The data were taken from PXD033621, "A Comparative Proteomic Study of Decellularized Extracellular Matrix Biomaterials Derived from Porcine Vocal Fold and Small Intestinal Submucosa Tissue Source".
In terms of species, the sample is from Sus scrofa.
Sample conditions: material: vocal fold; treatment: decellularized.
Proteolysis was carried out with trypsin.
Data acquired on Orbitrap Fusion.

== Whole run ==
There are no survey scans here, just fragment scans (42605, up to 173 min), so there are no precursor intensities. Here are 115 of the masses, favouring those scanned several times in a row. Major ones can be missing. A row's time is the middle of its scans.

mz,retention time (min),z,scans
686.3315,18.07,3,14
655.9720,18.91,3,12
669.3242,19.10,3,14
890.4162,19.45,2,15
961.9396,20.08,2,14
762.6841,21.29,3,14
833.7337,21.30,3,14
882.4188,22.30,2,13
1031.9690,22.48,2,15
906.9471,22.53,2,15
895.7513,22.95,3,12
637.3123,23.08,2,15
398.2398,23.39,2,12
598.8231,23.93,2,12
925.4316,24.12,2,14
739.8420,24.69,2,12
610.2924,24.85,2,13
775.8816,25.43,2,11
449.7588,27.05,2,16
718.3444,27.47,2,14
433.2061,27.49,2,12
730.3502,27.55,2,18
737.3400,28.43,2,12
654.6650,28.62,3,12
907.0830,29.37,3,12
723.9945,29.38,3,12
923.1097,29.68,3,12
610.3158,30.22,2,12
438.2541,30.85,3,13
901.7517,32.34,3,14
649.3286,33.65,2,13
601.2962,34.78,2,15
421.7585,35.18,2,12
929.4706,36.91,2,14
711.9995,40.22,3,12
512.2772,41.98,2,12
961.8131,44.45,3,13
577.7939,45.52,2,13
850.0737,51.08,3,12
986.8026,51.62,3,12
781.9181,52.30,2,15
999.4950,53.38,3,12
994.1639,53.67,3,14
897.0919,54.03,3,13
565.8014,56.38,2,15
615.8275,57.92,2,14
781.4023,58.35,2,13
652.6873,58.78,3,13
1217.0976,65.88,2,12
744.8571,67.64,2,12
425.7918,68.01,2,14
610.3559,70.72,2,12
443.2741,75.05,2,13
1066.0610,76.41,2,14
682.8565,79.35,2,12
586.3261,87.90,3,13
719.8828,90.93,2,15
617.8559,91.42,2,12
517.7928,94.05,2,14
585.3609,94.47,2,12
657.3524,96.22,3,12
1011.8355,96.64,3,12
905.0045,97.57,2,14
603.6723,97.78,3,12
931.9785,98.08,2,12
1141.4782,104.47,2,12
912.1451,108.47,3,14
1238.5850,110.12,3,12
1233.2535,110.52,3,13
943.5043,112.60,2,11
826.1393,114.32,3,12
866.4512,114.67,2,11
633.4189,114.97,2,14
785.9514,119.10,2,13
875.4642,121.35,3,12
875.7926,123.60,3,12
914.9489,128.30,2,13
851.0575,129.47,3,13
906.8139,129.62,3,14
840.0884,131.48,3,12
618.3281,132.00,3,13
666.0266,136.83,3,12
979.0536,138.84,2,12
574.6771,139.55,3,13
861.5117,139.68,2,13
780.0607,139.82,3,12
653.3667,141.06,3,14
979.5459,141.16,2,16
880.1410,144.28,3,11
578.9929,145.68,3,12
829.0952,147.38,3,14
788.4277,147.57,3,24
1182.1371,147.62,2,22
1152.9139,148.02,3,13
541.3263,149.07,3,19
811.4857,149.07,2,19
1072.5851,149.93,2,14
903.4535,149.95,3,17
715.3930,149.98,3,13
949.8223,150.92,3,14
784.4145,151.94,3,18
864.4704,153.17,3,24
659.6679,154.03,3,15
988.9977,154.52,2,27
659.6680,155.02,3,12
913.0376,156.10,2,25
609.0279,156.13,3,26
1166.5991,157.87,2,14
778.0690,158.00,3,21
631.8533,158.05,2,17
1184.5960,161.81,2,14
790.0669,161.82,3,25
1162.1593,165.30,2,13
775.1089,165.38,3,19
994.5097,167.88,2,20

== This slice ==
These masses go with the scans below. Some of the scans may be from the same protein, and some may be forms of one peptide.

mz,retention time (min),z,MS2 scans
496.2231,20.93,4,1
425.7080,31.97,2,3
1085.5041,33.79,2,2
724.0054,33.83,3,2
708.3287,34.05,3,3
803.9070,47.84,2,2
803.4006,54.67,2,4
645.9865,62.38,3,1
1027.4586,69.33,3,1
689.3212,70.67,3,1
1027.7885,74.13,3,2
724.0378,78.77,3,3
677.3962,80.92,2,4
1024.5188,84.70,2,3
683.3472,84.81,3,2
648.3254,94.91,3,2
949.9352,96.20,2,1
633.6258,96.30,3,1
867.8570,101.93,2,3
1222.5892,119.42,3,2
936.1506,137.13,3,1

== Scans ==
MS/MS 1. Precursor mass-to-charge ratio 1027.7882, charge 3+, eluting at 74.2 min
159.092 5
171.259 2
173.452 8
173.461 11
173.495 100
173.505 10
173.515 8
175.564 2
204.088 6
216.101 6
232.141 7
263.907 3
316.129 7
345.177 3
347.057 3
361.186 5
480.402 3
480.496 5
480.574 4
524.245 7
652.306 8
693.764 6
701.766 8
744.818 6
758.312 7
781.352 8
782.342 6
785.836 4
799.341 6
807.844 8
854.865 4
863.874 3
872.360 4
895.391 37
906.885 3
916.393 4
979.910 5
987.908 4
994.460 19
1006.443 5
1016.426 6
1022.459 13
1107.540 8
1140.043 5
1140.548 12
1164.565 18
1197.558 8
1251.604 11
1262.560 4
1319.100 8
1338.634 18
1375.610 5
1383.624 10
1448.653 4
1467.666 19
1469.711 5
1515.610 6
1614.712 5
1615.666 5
Annotation:
ion	m/z
y2 +GR	232.141
y3 +E	361.186
y4 +Y	524.245
y5 +Q	652.306
y6 +E	781.352
y7 +N	895.391
y8 +V	994.460
y9 +L	1107.540
y10 +G	1164.565
y11 +S	1251.604
y12 +S	1338.634
y13 +E	1467.666
y20^2	1140.043
y21^2 +N[Deamidated]	1197.558
y23^2 +NE	1319.100
y24^2 +E	1383.624
b2 +WE	316.129
b8	1016.426
b11^2 +C[Carboxymethyl]PQ	701.766
b12 +L	1515.610
b12^2	758.312
b13 +V	1614.712
b13^2	807.844
b14^2 +E	872.360
b17^2 +SSG	987.908
b13-17^2	799.341
b15-18^2	906.885
internal SSGL	345.177
imm(W)	159.092
y20^2+i	1140.548
Candidate: WEENEN[Deamidated]GRC[Carboxymethyl]PQLVESSGLVNEQYEGR (90%)
Source protein: Polymeric immunoglobulin receptor (Q9N2H7)

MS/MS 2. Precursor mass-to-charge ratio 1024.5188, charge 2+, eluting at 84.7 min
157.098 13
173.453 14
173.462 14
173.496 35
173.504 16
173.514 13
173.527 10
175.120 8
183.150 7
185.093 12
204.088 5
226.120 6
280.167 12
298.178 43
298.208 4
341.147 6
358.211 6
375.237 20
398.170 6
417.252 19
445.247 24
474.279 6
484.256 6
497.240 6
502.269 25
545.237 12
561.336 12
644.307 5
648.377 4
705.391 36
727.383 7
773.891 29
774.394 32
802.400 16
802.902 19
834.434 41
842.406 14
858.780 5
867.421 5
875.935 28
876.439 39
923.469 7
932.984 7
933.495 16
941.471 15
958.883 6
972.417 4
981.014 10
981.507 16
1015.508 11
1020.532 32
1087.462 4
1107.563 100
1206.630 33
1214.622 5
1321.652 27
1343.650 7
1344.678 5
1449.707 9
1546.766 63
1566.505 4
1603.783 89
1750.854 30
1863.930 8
Annotation:
ion	m/z
y1 +R	175.120
y3 +SI	375.237
y5 +SV	561.336
y6 +S	648.377
y7 +G	705.391
y8 +E	834.434
y9 +V	933.495
y10 +S	1020.532
y11 +S	1107.563
y12 +V	1206.630
y13 +D	1321.652
y14 +Q	1449.707
y15 +P	1546.766
y15^2	773.891
y16 +G	1603.783
y16^2	802.400
y17 +F	1750.854
y17^2	875.935
y18 +I	1863.930
y19^2 +P	981.014
b2 +SP	185.093
b3 +I	298.178
b4 +F	445.247
b5 +G	502.269
b7 +PQ	727.383
b8 +D	842.406
b9 +V	941.471
b12 +SSV	1214.622
b13 +E	1343.650
y3-17	358.211
y17-17^2	867.421
b3-18	280.167
b5-18	484.256
b9-18	923.469
a2	157.098
a4	417.252
parent-18^2	1015.508
internal PQ	226.120
internal PQD	341.147
internal GPQD	398.170
y15^2+i	774.394
y16^2+i	802.902
y17^2+i	876.439
y19^2+i	981.507
Candidate: SPIFGPQDVSSVEGSSVSIR (99%)
Source protein: Polymeric immunoglobulin receptor (Q9N2H7)

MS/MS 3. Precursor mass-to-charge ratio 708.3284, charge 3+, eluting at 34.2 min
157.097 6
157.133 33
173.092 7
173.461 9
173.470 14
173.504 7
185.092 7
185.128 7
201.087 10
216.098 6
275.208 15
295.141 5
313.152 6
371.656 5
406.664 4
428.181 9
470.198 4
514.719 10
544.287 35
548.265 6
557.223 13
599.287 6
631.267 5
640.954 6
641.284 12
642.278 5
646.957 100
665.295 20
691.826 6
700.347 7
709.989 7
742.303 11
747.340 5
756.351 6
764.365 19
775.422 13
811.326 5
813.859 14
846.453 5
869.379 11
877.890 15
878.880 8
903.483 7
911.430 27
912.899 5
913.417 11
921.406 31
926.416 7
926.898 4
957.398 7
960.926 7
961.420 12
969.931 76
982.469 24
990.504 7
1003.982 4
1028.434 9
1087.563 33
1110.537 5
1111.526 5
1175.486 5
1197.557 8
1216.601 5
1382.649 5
Annotation:
ion	m/z
y2 +KK	275.208
y5 +NC[Carboxymethyl]D	665.295
y6 +V	764.365
y7 +F	911.430
y8 +A	982.469
y9 +Q	1110.537
y10 +S	1197.557
y10^2	599.287
y12 +GQ	1382.649
y12^2	691.826
y13^2 +E	756.351
y14^2 +D	813.859
y15^2 +Q	877.890
y16^2 +S	921.406
y17^2 +P	969.931
y17^3	646.957
b2 +AL	185.128
b9	926.416
y6-17	747.340
y15-17^2	869.379
y16-17^2	912.899
y17-18^2	960.926
y17-17^2	961.420
a2	157.133
internal PS-28	157.097
internal PS	185.092
internal SQ	216.098
internal PSQ-18	295.141
internal PSQ	313.152
internal PSQD	428.181
internal PSQDE	557.223
Candidate: ALPSQDEGQSQAFVNC[Carboxymethyl]DKK (99%)
Source protein: Polymeric immunoglobulin receptor (Q9N2H7)

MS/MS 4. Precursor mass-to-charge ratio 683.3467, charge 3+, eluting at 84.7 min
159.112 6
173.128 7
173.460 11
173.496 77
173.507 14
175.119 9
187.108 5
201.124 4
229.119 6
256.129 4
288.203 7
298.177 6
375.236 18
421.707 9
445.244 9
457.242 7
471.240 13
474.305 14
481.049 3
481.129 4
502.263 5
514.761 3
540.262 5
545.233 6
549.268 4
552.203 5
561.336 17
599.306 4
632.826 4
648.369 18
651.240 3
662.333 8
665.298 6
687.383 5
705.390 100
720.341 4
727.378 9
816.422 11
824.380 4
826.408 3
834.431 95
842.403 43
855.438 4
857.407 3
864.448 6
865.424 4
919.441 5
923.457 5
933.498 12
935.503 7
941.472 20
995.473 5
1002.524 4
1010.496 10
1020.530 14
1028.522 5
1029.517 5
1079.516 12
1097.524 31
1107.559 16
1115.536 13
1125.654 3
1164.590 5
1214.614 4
The same neutral mass as scan 2, at another charge and at about the same time. Recurring here: scan 2's y3, y5, y6, y7, y8, y9, y10 and y11.
Annotation:
ion	m/z
y1 +R	175.119
y2 +I	288.203
y3 +S	375.236
y4 +V	474.305
y5 +S	561.336
y6 +S	648.369
y7 +G	705.390
y8 +E	834.431
y9 +V	933.498
y10 +S	1020.530
y11 +S	1107.559
b3 +SPI	298.177
b4 +F	445.244
b5 +G	502.263
b7 +PQ	727.378
b8 +D	842.403
b9 +V	941.472
b11 +SS	1115.536
b12 +V	1214.614
y7-18	687.383
y8-18	816.422
y10-18	1002.524
b9-18	923.457
b10-18	1010.496
b11-18	1097.524
internal VS-28	159.112
internal SI-28	173.128
internal VS	187.108
internal SI	201.124
internal VE	229.119
Candidate: SPIFGPQDVSSVEGSSVSIR (98%)
Source protein: Polymeric immunoglobulin receptor (Q9N2H7)

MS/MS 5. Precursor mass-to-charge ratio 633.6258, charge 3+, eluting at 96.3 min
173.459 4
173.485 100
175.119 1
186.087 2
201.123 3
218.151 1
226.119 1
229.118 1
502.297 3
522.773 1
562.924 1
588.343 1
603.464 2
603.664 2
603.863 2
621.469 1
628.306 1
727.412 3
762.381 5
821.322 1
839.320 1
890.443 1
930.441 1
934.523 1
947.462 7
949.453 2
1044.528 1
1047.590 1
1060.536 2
Annotation:
ion	m/z
y2 +AK	218.151
y5 +ANV	502.297
y7 +EM	762.381
y8 +Q	890.443
y9 +G	947.462
y10 +L	1060.536
b8	839.320
y2-17	201.123
y9-17	930.441
b3-18	226.119
b8-18	821.322
Candidate: GSVTFDC[Carboxymethyl]ALGQEMANVAK (90%)
Source protein: Polymeric immunoglobulin receptor (Q9N2H7)

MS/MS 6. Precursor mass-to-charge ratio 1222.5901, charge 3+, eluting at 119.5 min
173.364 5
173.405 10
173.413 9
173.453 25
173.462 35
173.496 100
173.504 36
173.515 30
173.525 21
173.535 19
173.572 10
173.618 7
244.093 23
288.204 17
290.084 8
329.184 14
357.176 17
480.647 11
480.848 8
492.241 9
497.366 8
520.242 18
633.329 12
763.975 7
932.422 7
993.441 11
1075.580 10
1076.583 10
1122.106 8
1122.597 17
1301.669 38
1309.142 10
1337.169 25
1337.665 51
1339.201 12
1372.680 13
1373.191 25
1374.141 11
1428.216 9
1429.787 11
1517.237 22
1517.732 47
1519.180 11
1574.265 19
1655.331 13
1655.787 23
Annotation:
ion	m/z
y2 +LR	288.204
y9	1075.580
y11 +PE	1301.669
y12 +K	1429.787
y20^2	1122.106
y24^2	1337.169
y25^2 +A	1372.680
y27^2 +C[Carboxymethyl]Q	1517.237
b3 +DAG	244.093
b4 +I	357.176
b5 +Y	520.242
b6 +I	633.329
b9 +C[Carboxymethyl]QA	993.441
y26-17^2	1428.216
a4	329.184
y9+i	1076.583
y24^2+i	1337.665
y25^2+i	1373.191
y27^2+i	1517.732
Candidate: DAGIYIC[Carboxymethyl]QAGDEESSADLQVLKPEPELIYGDLR (90%)
Source protein: Polymeric immunoglobulin receptor (Q9N2H7)

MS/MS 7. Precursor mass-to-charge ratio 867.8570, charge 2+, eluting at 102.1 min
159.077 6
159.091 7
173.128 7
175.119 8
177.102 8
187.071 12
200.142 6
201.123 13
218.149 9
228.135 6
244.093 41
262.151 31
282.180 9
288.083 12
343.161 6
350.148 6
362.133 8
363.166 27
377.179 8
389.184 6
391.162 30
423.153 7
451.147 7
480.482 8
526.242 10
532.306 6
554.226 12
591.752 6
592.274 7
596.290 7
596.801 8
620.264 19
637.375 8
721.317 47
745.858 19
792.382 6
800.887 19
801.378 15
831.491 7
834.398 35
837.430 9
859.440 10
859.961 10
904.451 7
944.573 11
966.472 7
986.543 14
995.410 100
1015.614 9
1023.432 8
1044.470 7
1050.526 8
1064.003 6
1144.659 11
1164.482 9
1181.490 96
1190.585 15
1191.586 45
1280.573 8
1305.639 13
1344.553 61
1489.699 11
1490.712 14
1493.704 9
Annotation:
ion	m/z
y1 +R	175.119
y2 +S	262.151
y3 +D	377.179
y5 +NE	620.264
y6 +T	721.317
y7 +L	834.398
y8 +C[Carboxymethyl]	995.410
y9 +W	1181.490
y10 +Y	1344.553
b2 +DA	187.071
b3 +G	244.093
b4 +F	391.162
b5 +Y	554.226
a2	159.077
a4	363.166
internal YW	350.148
imm(W)	159.091
Candidate: DAGFYWC[Carboxymethyl]LTNEDSR (99%)
Source protein: Polymeric immunoglobulin receptor (Q9N2H7)

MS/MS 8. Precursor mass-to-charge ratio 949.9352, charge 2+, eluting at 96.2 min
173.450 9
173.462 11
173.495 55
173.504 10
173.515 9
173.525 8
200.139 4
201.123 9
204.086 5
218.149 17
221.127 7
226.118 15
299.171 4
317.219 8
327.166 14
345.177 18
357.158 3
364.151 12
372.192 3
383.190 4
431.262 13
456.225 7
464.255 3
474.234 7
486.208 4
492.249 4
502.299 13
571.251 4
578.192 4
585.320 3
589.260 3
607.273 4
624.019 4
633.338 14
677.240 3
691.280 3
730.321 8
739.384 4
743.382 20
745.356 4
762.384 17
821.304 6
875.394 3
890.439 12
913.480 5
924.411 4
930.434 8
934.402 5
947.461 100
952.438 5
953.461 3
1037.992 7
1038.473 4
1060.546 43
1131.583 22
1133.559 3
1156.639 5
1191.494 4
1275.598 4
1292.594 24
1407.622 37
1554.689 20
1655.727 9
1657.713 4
Same neutral mass as scan 5, at another charge and at about the same time. Recurring here: scan 5's y2, y5, y7, y8, y9 and y10.
Annotation:
ion	m/z
y2 +AK	218.149
y3 +V	317.219
y4 +N	431.262
y5 +A	502.299
y6 +M	633.338
y7 +E	762.384
y8 +Q	890.439
y9 +G	947.461
y9^2	474.234
y10 +L	1060.546
y11 +A	1131.583
y12 +C[Carboxymethyl]	1292.594
y13 +D	1407.622
y14 +F	1554.689
y15 +T	1655.727
b4	345.177
b5 +F	492.249
b6 +D	607.273
y2-18	200.139
y2-17	201.123
y7-17	745.356
y9-17	930.434
b3-18	226.118
b4-18	327.166
b6-18	589.260
b9-18	934.402
internal LGQ	299.171
internal TFD	364.151
Candidate: GSVTFDC[Carboxymethyl]ALGQEMANVAK (99%)
Source protein: Polymeric immunoglobulin receptor (Q9N2H7)

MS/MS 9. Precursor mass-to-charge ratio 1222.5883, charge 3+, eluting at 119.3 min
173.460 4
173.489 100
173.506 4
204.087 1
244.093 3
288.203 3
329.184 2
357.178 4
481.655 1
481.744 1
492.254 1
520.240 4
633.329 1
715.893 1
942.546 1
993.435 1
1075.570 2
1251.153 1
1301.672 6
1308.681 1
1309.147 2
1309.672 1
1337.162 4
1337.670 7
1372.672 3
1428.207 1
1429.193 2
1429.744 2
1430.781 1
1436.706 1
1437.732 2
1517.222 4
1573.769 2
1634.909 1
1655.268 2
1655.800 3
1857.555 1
Same precursor as scan 6 and at about the same time. Recurring here: that scan's b6, b9, y2, y9, y11, y24^2, y25^2 and y27^2.
Annotation:
ion	m/z
y2 +LR	288.203
y9	1075.570
y11 +PE	1301.672
y12 +K	1429.744
y22^2	1251.153
y23^2 +D	1308.681
y24^2 +G	1337.162
y25^2 +A	1372.672
y26^2 +Q	1436.706
y27^2 +C[Carboxymethyl]	1517.222
y28^2 +I	1573.769
y29^2 +Y	1655.268
b3 +DAG	244.093
b4 +I	357.178
b5 +Y	520.240
b6 +I	633.329
b9 +C[Carboxymethyl]QA	993.435
y26-17^2	1428.207
a4	329.184
y24^2+i	1337.670
Candidate: DAGIYIC[Carboxymethyl]QAGDEESSADLQVLKPEPELIYGDLR (90%)
Source protein: Polymeric immunoglobulin receptor (Q9N2H7)

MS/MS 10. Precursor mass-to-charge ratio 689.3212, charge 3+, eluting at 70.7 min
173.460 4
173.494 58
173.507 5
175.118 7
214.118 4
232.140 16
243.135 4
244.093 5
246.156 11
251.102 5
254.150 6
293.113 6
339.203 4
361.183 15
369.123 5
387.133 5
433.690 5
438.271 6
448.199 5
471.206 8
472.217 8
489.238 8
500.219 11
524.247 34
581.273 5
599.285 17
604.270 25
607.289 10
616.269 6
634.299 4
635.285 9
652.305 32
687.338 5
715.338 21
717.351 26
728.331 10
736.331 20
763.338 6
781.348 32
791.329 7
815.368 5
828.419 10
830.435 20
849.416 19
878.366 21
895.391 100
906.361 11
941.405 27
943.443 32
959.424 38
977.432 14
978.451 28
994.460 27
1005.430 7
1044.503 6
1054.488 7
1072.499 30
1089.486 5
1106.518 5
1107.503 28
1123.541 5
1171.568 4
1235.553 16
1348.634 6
Against scan 1, this peptide measures about 1015.40 Da lighter. Recurring here: scan 1's y2, y3, y4, y5, y6, y7 and y8. Moved by the same mass: scan 1's b12 to 500.219 (b4 here).
Annotation:
ion	m/z
y1 +R	175.118
y2 +G	232.140
y3 +E	361.183
y4 +Y	524.247
y5 +Q	652.305
y6 +E	781.348
y7 +N	895.391
y7^2	448.199
y8 +V	994.460
b3 +C[Carboxymethyl]PQ	387.133
b4 +L	500.219
b5 +V	599.285
b6 +E	728.331
b7 +S	815.368
b9 +SG	959.424
b10 +L	1072.499
b11 +V	1171.568
y5-18	634.299
y5-17	635.285
y6-18	763.338
y7-17	878.366
y8-17	977.432
b3-18	369.123
b5-18	581.273
b9-18	941.405
b10-18	1054.488
a10	1044.503
internal VN	214.118
internal NE	244.093
internal YE	293.113
internal PQL	339.203
internal PQLV	438.271
Candidate: C[Carboxymethyl]PQLVESSGLVNEQYEGR (99%)
Source protein: Polymeric immunoglobulin receptor (Q9N2H7)
Another precursor seems to contribute: RAEDGSVIDYELIDQDAR [z=3] - y2 246.156, b4 472.217, y5 604.270, b6 616.269, b7 715.338, y6 717.351, b8 828.419, y7 830.435, b9 943.443, b10 1106.518, b11 1235.553, b12 1348.634

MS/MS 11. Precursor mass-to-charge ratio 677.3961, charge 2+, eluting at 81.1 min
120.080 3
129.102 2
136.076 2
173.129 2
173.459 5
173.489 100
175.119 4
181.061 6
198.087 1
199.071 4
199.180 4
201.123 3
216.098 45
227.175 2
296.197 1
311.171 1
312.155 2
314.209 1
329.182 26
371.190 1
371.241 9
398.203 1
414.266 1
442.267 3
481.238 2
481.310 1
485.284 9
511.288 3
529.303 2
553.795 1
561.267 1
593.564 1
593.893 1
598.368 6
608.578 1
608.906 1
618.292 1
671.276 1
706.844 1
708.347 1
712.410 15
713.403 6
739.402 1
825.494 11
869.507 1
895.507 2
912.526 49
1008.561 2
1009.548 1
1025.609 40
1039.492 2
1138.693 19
Annotation:
ion	m/z
y1 +R	175.119
y3 +PV	371.241
y4 +N	485.284
y5 +L	598.368
y6 +N	712.410
y7 +L	825.494
y8 +S	912.526
y9 +I	1025.609
y10 +I	1138.693
b2 +SQ	216.098
b3 +I	329.182
b4 +I	442.267
b5 +S	529.303
b8 +LNL	869.507
y8-17	895.507
b2-18	198.087
b2-17	199.071
b3-18	311.171
b3-17	312.155
b5-18	511.288
b7-17	739.402
internal IS-28	173.129
internal II-28	199.180
internal IS	201.123
internal II	227.175
internal IIS-18	296.197
internal IIS	314.209
Candidate: SQIISLNLNPVR (99%)
Source protein: Polymeric immunoglobulin receptor (Q9N2H7)

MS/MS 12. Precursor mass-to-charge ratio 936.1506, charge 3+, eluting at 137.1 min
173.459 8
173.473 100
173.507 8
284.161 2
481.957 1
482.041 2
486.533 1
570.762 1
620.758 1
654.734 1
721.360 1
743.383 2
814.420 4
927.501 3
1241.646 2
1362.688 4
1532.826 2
Annotation:
ion	m/z
y7	743.383
y8 +A	814.420
y9 +I	927.501
y12 +NSI	1241.646
b10^2	570.762
Candidate: EEADKAFTTFLLQANSIIAATQNGPR (60%) / none of these (40%)
Source protein: Polymeric immunoglobulin receptor (Q9N2H7), if the peptide is right

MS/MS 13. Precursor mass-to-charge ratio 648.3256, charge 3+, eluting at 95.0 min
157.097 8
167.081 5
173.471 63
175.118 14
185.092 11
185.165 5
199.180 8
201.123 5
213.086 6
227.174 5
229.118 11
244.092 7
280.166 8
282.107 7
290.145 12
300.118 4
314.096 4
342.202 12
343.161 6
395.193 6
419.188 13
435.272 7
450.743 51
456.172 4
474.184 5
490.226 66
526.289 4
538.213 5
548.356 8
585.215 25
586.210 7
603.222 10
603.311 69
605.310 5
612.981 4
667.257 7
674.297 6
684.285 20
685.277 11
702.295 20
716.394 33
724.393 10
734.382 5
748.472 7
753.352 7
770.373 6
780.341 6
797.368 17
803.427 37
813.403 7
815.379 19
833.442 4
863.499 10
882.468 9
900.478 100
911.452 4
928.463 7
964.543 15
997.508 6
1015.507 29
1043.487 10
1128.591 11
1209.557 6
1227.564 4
Annotation:
ion	m/z
y1 +R	175.118
y2 +D	290.145
y3 +E	419.188
y4 +A	490.226
y5 +I	603.311
y6 +L	716.394
y7 +S	803.427
y8 +P	900.478
y8^2	450.743
y9 +D	1015.507
y10 +L	1128.591
y16^3	605.310
b4	474.184
b5 +E	603.222
b6 +V	702.295
b7 +L	815.379
b8 +L	928.463
b9 +D	1043.487
b11 +PS	1227.564
y8-18	882.468
b2-18	213.086
b4-18	456.172
b5-18	585.215
b6-18	684.285
b7-18	797.368
b11-18	1209.557
a6	674.297
internal PS-28	157.097
internal PS-18	167.081
internal PS	185.092
internal LL-28	199.180
internal SL	201.123
internal LL	227.174
internal EV	229.118
internal EN	244.092
internal DPS-18	282.107
internal DPS	300.118
internal EVL	342.202
internal NEV	343.161
Candidate: ETENEVLLDPSLIAEDR (99%)
Source protein: Polymeric immunoglobulin receptor (Q9N2H7)

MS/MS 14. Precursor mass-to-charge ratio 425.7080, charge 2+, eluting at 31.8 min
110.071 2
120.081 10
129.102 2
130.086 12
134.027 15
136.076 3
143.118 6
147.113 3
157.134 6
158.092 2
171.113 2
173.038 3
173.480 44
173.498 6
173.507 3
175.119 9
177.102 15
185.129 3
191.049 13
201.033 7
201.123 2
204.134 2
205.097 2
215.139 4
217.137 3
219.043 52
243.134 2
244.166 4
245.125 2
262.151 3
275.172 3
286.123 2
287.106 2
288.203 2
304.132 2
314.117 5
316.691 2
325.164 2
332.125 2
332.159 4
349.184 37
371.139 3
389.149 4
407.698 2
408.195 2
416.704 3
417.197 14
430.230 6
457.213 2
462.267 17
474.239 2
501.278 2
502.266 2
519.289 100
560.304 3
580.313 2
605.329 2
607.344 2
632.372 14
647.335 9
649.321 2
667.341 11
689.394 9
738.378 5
Annotation:
ion	m/z
y1 +R	175.119
y2 +S	262.151
y3 +S	349.184
y4 +I	462.267
y5 +G	519.289
y6 +L	632.372
y6^2	316.691
y7 +G	689.394
b2 +C[Carboxymethyl]G	219.043
b3 +L	332.125
b4 +G	389.149
y1-17	158.092
y2-17	245.125
y3-17	332.159
y5-18	501.278
y5-17	502.266
b2-18	201.033
b3-18	314.117
b4-18	371.139
a1	134.027
a2	191.049
a3	304.132
parent-18^2	416.704
parent-17^2	417.197
internal GL-28	143.118
internal GL	171.113
internal IS	201.123
Candidate: C[Carboxymethyl]GLGISSR (99%)
Source protein: Polymeric immunoglobulin receptor (Q9N2H7)

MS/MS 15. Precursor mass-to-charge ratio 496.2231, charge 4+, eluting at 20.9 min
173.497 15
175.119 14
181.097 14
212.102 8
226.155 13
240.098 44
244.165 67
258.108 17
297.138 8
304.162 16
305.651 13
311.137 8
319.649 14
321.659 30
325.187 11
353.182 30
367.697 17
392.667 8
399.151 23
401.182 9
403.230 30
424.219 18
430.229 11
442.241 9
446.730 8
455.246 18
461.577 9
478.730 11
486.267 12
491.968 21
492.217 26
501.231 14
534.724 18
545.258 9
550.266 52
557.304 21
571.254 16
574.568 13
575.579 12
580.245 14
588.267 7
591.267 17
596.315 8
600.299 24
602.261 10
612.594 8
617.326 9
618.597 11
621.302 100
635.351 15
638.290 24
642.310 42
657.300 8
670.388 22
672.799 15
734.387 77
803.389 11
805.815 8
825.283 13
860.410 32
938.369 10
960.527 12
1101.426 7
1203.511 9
Annotation:
ion	m/z
y2 +PK	244.165
y4 +GE	430.229
y5 +D	545.258
y6 +P	642.310
y6^2	321.659
y10^2	534.724
y11^2 +L	591.267
y12^2 +Y	672.799
y16^3	575.579
y17^3 +E	618.597
b5	501.231
b6 +H	638.290
b6^2	319.649
b7^2 +Y	401.182
b11	1203.511
b11^2	602.261
b16^3	580.245
b17^3 +P	612.594
y2-18	226.155
b6-17^2	311.137
b7-17^2	392.667
parent-17^4	491.968
internal PDGE	399.151
parent-17^4+i	492.217
Candidate: KEDAGHYLC[Carboxymethyl]GAHPDGEPK (99%)
Source protein: Polymeric immunoglobulin receptor (Q9N2H7)

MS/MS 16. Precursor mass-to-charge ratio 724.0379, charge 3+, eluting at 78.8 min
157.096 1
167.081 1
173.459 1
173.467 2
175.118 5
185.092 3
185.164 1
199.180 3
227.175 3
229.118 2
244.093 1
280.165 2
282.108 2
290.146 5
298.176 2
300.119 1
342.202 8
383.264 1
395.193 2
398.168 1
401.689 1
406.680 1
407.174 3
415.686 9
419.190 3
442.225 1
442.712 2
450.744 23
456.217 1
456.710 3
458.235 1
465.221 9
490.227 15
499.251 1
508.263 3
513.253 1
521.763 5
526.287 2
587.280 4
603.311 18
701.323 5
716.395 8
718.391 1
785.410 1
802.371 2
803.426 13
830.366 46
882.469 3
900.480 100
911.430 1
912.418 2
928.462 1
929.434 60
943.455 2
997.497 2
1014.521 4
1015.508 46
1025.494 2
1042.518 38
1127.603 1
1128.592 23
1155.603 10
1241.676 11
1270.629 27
Relative to scan 13, this peptide measures about 227.14 Da heavier. Shared peaks include scan 13's y4, y5, y6, y7, y8, y8^2, y9 and y10. Moved by the same mass: that scan's b4 to 701.323 (b6 here), b5 to 830.366 (b7 here), b6 to 929.434 (b8 here), b7 to 1042.518 (b9 here), b8 to 1155.603 (b10 here).
Annotation:
ion	m/z
y1 +R	175.118
y2 +D	290.146
y3 +E	419.190
y4 +A	490.227
y5 +I	603.311
y6 +L	716.395
y7 +S	803.426
y8 +P	900.480
y8^2	450.744
y9 +D	1015.508
y9^2	508.263
y10 +L	1128.592
y11 +L	1241.676
b4	458.235
b5 +E	587.280
b6 +N	701.323
b7 +E	830.366
b7^2	415.686
b8 +V	929.434
b8^2	465.221
b9 +L	1042.518
b9^2	521.763
b10 +L	1155.603
b11 +D	1270.629
y7-18	785.410
y8-18	882.469
y9-18	997.497
y9-18^2	499.251
b7-18^2	406.680
b7-17^2	407.174
b8-18	911.430
b8-18^2	456.217
b8-17^2	456.710
b9-17	1025.494
b9-17^2	513.253
a7	802.371
a9	1014.521
a10	1127.603
internal PS-28	157.096
internal PS-18	167.081
internal PS	185.092
internal LL-28	199.180
internal LL	227.175
internal EV	229.118
internal EN	244.093
internal PSL-18	280.165
internal DPS-18	282.108
internal PSL	298.176
internal DPS	300.119
internal EVL	342.202
Candidate: ARETENEVLLDPSLIAEDR (99%)
Source protein: Polymeric immunoglobulin receptor (Q9N2H7)

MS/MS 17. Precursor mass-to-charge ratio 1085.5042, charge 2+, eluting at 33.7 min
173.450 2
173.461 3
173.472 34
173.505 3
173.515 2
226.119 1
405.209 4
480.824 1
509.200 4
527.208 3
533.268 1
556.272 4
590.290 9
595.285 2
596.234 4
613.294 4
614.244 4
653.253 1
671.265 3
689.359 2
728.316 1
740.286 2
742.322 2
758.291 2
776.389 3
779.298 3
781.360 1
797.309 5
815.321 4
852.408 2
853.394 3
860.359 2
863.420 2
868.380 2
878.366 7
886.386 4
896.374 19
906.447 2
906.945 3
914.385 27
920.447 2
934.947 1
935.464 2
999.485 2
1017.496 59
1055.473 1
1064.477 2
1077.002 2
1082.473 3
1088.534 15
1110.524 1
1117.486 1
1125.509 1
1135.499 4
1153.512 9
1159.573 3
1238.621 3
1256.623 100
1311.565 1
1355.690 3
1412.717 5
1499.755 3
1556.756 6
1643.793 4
Annotation:
ion	m/z
y5	405.209
y6 +Q	533.268
y7 +G	590.290
y8 +V	689.359
y9 +S	776.389
y10 +S	863.420
y11 +G	920.447
y12 +P	1017.496
y13 +A	1088.534
y14 +A	1159.573
y15 +P	1256.623
y16 +V	1355.690
y17 +G	1412.717
y18 +S	1499.755
y19 +G	1556.756
y20 +S	1643.793
y22^2 +PA	906.447
y23^2 +G	934.947
y24^2 +E	999.485
b6	527.208
b7 +S	614.244
b8 +G	671.265
b9 +S	758.291
b10 +G	815.321
b11 +V	914.385
b13 +PA	1082.473
b14 +A	1153.512
y15-18	1238.621
b6-18	509.200
b7-18	596.234
b8-18	653.253
b9-18	740.286
b10-18	797.309
b11-18	896.374
b13-18	1064.477
b14-18	1135.499
a11	886.386
parent-17^2	1077.002
internal GPA	226.119
y22^2+i	906.945
Candidate: DGEGPASGSGVPAAPGSSVGQGGGSK (99%)
Source protein: Polymeric immunoglobulin receptor (Q9N2H7)

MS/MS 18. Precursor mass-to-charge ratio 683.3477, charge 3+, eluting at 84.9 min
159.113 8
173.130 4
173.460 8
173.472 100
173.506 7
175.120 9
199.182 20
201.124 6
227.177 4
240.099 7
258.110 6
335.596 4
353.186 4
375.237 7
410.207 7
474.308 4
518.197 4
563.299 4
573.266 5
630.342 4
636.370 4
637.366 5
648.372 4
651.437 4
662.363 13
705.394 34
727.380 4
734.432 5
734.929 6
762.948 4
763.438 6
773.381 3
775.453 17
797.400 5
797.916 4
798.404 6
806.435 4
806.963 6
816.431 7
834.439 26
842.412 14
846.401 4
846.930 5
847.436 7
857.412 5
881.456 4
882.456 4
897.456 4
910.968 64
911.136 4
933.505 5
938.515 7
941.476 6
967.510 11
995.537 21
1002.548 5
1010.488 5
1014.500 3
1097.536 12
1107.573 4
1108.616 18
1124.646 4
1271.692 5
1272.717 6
Same neutral mass as scan 2, at another charge and at about the same time. Shared peaks include scan 2's b9, y1, y3, y6, y7, y8, y9 and y11.
Annotation:
ion	m/z
y1 +R	175.120
y3 +SI	375.237
y4 +V	474.308
y6 +SS	648.372
y7 +G	705.394
y8 +E	834.439
y9 +V	933.505
y11 +SS	1107.573
b7	727.380
b8 +D	842.412
b9 +V	941.476
y8-18	816.431
b10-18	1010.488
b11-18	1097.536
Candidate: SPIFGPQDVSSVEGSSVSIR (98%)
Source protein: Polymeric immunoglobulin receptor (Q9N2H7)

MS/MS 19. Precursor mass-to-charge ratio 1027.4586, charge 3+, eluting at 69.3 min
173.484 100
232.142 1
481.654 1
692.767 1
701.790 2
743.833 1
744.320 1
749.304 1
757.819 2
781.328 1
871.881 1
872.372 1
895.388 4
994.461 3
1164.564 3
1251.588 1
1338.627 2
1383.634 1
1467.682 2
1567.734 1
Compared with scan 1, this peptide measures about 0.99 Da lighter. Shared peaks include scan 1's y2, y7, y8, y10, y11, y12 and y13. Moved by the same mass, divided by the ion's charge: scan 1's b12^2 to 757.819, b14^2 to 871.881.
Annotation:
ion	m/z
y2 +GR	232.142
y7	895.388
y8 +V	994.461
y10 +GL	1164.564
y11 +S	1251.588
y12 +S	1338.627
y13 +E	1467.682
b12^2	757.819
b14^2 +VE	871.881
b11-17^2	692.767
b12-17^2	749.304
Candidate: WEENENGRC[Carboxymethyl]PQLVESSGLVNEQYEGR (90%)
Source protein: Polymeric immunoglobulin receptor (Q9N2H7)

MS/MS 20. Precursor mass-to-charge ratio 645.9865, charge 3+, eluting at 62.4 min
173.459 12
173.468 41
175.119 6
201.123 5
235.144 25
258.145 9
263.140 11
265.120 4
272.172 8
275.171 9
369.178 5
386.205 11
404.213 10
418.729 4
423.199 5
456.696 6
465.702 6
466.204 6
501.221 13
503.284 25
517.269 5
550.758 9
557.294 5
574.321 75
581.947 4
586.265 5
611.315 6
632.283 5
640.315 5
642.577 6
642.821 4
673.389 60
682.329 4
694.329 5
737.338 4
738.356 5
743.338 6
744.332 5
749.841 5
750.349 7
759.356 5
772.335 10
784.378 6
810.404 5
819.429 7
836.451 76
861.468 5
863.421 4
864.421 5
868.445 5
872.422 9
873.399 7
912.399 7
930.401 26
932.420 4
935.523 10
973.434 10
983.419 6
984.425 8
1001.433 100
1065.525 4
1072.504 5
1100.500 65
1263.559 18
Annotation:
ion	m/z
y2 +QK	275.171
y3 +E	404.213
y4 +V	503.284
y5 +A	574.321
y6 +V	673.389
y7 +Y	836.451
y7^2	418.729
y8 +V	935.523
b4	423.199
b5 +Y	586.265
b7 +GE	772.335
b9 +TG	930.401
b9^2	465.702
b10 +A	1001.433
b10^2	501.221
b11 +V	1100.500
b11^2	550.758
b12 +Y	1263.559
b12^2	632.283
y3-18	386.205
y5-17	557.294
y7-17	819.429
b9-18	912.399
b9-18^2	456.696
b10-18	983.419
a3	258.145
a7	744.332
a10	973.434
a11	1072.504
parent-17^3	640.315
internal VY-28	235.144
internal VY	263.140
b9^2+i	466.204
Candidate: DGLHYGETGAVYVAVEQK (99%)
Source protein: Polymeric immunoglobulin receptor (Q9N2H7)

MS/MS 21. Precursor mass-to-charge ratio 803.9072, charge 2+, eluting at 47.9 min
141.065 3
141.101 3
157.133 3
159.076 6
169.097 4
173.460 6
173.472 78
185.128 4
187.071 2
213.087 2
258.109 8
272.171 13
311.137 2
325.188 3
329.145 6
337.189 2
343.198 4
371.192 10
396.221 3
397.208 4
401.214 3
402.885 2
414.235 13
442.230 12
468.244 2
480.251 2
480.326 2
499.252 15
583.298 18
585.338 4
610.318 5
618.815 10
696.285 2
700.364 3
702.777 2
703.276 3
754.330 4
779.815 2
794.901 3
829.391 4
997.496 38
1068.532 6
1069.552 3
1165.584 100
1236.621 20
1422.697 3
Annotation:
ion	m/z
y2 +PR	272.171
y3 +E	401.214
y5 +AI	585.338
y6 +D	700.364
y9 +PAE	997.496
y9^2	499.252
y10 +A	1068.532
y11 +P	1165.584
y11^2	583.298
y12 +A	1236.621
y12^2	618.815
y14 +N[Deamidated]A	1422.697
b2 +LA	185.128
b4 +N[Deamidated]A	371.192
b5 +A	442.230
b7 +PA	610.318
a2	157.133
a4	343.198
a5	414.235
parent-18^2	794.901
internal AP-28	141.101
internal AN[Deamidated]-28	159.076
internal AP	169.097
internal AN[Deamidated]	187.071
internal AN[Deamidated]A	258.109
internal AN[Deamidated]AA	329.145
internal APAP	337.189
Candidate: LAN[Deamidated]AAPAPAEDAIEPR (98%)
Source protein: Polymeric immunoglobulin receptor (Q9N2H7)

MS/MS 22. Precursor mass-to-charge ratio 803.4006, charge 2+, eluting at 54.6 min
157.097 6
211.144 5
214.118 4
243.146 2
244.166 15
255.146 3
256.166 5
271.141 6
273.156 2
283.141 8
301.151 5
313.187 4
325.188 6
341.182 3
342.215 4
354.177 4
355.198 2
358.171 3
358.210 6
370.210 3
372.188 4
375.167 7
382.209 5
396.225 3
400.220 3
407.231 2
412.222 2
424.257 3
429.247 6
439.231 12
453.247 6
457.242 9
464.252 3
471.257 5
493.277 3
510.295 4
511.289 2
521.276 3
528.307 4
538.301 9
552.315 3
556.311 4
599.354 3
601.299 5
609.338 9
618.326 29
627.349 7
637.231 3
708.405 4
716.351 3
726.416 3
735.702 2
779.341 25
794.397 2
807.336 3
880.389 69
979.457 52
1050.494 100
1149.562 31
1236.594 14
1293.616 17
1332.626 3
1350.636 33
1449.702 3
Annotation:
ion	m/z
y2 +PK	244.166
y3 +N	358.210
y4 +Y	521.276
y5 +P	618.326
y6 +C[Carboxymethyl]	779.341
y7 +T	880.389
y8 +V	979.457
y9 +A	1050.494
y10 +V	1149.562
y11 +S	1236.594
y12 +G	1293.616
y13 +G	1350.636
y14 +V	1449.702
b2 +GV	157.097
b3 +V	256.166
b4 +G	313.187
b5 +G	370.210
b6 +S	457.242
b7 +V	556.311
b8 +A	627.349
b9 +V	726.416
y3-17	341.182
y5-17	601.299
y13-18	1332.626
y14-18^2	716.351
b6-18	439.231
b7-18	538.301
b8-18	609.338
b9-18	708.405
a5	342.215
a6	429.247
a8	599.354
parent-18^2	794.397
internal VGG	214.118
internal VGGS	301.151
internal PYN	375.167
Candidate: GVVGGSVAVTC[Carboxymethyl]PYNPK (99%)
Source protein: Polymeric immunoglobulin receptor (Q9N2H7)

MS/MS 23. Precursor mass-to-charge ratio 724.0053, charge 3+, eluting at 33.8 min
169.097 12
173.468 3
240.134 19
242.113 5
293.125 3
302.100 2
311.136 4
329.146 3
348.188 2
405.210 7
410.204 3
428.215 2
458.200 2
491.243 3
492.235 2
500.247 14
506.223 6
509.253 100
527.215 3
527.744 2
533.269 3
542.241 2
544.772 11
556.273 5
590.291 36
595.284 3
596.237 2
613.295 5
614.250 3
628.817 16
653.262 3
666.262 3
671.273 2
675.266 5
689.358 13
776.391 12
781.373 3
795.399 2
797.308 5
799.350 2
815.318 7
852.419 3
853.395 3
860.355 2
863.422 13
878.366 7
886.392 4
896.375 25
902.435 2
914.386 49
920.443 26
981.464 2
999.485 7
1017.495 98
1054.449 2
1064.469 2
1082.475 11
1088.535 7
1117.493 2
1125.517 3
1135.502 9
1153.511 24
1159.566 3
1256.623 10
The same neutral mass as scan 17, in a different charge state and at about the same time. The peaks in common include scan 17's y9, y10, y11, y12, y13, y14, y15 and y24^2.
Annotation:
ion	m/z
y4	348.188
y5 +G	405.210
y6 +Q	533.269
y7 +G	590.291
y8 +V	689.358
y9 +S	776.391
y10 +S	863.422
y11 +G	920.443
y12 +P	1017.495
y12^2	509.253
y13 +A	1088.535
y13^2	544.772
y14 +A	1159.566
y15 +P	1256.623
y15^2	628.817
y24^2	999.485
b3 +DGE	302.100
b6 +GPA	527.215
b10	815.318
b11 +V	914.386
b13 +PA	1082.475
b14 +A	1153.511
y11-18	902.435
y12-18^2	500.247
b7-18	596.237
b10-18	797.308
b11-18	896.375
b13-18	1064.469
b14-18	1135.502
a11	886.392
a14	1125.517
internal PA	169.097
internal PAA	240.134
internal PGS	242.113
internal PGSS	329.146
internal PGSSV	428.215
Candidate: DGEGPASGSGVPAAPGSSVGQGGGSK (99%)
Source protein: Polymeric immunoglobulin receptor (Q9N2H7)

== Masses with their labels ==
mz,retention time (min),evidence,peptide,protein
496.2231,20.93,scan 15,KEDAGHYLC[Carboxymethyl]GAHPDGEPK,Polymeric immunoglobulin receptor (Q9N2H7)
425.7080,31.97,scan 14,C[Carboxymethyl]GLGISSR,Polymeric immunoglobulin receptor (Q9N2H7)
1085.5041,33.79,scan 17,DGEGPASGSGVPAAPGSSVGQGGGSK,Polymeric immunoglobulin receptor (Q9N2H7)
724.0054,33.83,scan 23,DGEGPASGSGVPAAPGSSVGQGGGSK,Polymeric immunoglobulin receptor (Q9N2H7)
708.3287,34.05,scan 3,ALPSQDEGQSQAFVNC[Carboxymethyl]DKK,Polymeric immunoglobulin receptor (Q9N2H7)
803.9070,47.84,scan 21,LAN[Deamidated]AAPAPAEDAIEPR,Polymeric immunoglobulin receptor (Q9N2H7)
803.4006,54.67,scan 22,GVVGGSVAVTC[Carboxymethyl]PYNPK,Polymeric immunoglobulin receptor (Q9N2H7)
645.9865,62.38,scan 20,DGLHYGETGAVYVAVEQK,Polymeric immunoglobulin receptor (Q9N2H7)
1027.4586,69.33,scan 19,WEENENGRC[Carboxymethyl]PQLVESSGLVNEQYEGR,Polymeric immunoglobulin receptor (Q9N2H7)
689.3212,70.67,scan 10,C[Carboxymethyl]PQLVESSGLVNEQYEGR,Polymeric immunoglobulin receptor (Q9N2H7)
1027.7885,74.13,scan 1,WEENEN[Deamidated]GRC[Carboxymethyl]PQLVESSGLVNEQYEGR,Polymeric immunoglobulin receptor (Q9N2H7)
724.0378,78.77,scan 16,ARETENEVLLDPSLIAEDR,Polymeric immunoglobulin receptor (Q9N2H7)
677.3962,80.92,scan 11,SQIISLNLNPVR,Polymeric immunoglobulin receptor (Q9N2H7)
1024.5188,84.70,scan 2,SPIFGPQDVSSVEGSSVSIR,Polymeric immunoglobulin receptor (Q9N2H7)
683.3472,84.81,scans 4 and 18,SPIFGPQDVSSVEGSSVSIR,Polymeric immunoglobulin receptor (Q9N2H7)
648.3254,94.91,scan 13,ETENEVLLDPSLIAEDR,Polymeric immunoglobulin receptor (Q9N2H7)
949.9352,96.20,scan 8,GSVTFDC[Carboxymethyl]ALGQEMANVAK,Polymeric immunoglobulin receptor (Q9N2H7)
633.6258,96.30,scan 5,GSVTFDC[Carboxymethyl]ALGQEMANVAK,Polymeric immunoglobulin receptor (Q9N2H7)
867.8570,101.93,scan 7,DAGFYWC[Carboxymethyl]LTNEDSR,Polymeric immunoglobulin receptor (Q9N2H7)
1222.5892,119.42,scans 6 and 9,DAGIYIC[Carboxymethyl]QAGDEESSADLQVLKPEPELIYGDLR,Polymeric immunoglobulin receptor (Q9N2H7)
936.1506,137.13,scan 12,EEADKAFTTFLLQANSIIAATQNGPR (uncertain),"Polymeric immunoglobulin receptor (Q9N2H7), if the peptide is right"

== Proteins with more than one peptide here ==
- Scans 1, 2, 3, 4, 5, 6, 7, 8, 9, 10, 11, 13, 14, 15, 16, 17, 18, 19, 20, 21, 22 and 23: 16 peptides of Polymeric immunoglobulin receptor (Q9N2H7). These scans cover residues 20-39, 110-117, 214-264, 312-329, 356-371, 382-407, 430-443, 500-530, 543-560, 569-603 and 607-632 of its 758 residues. Scan 12 may belong here too.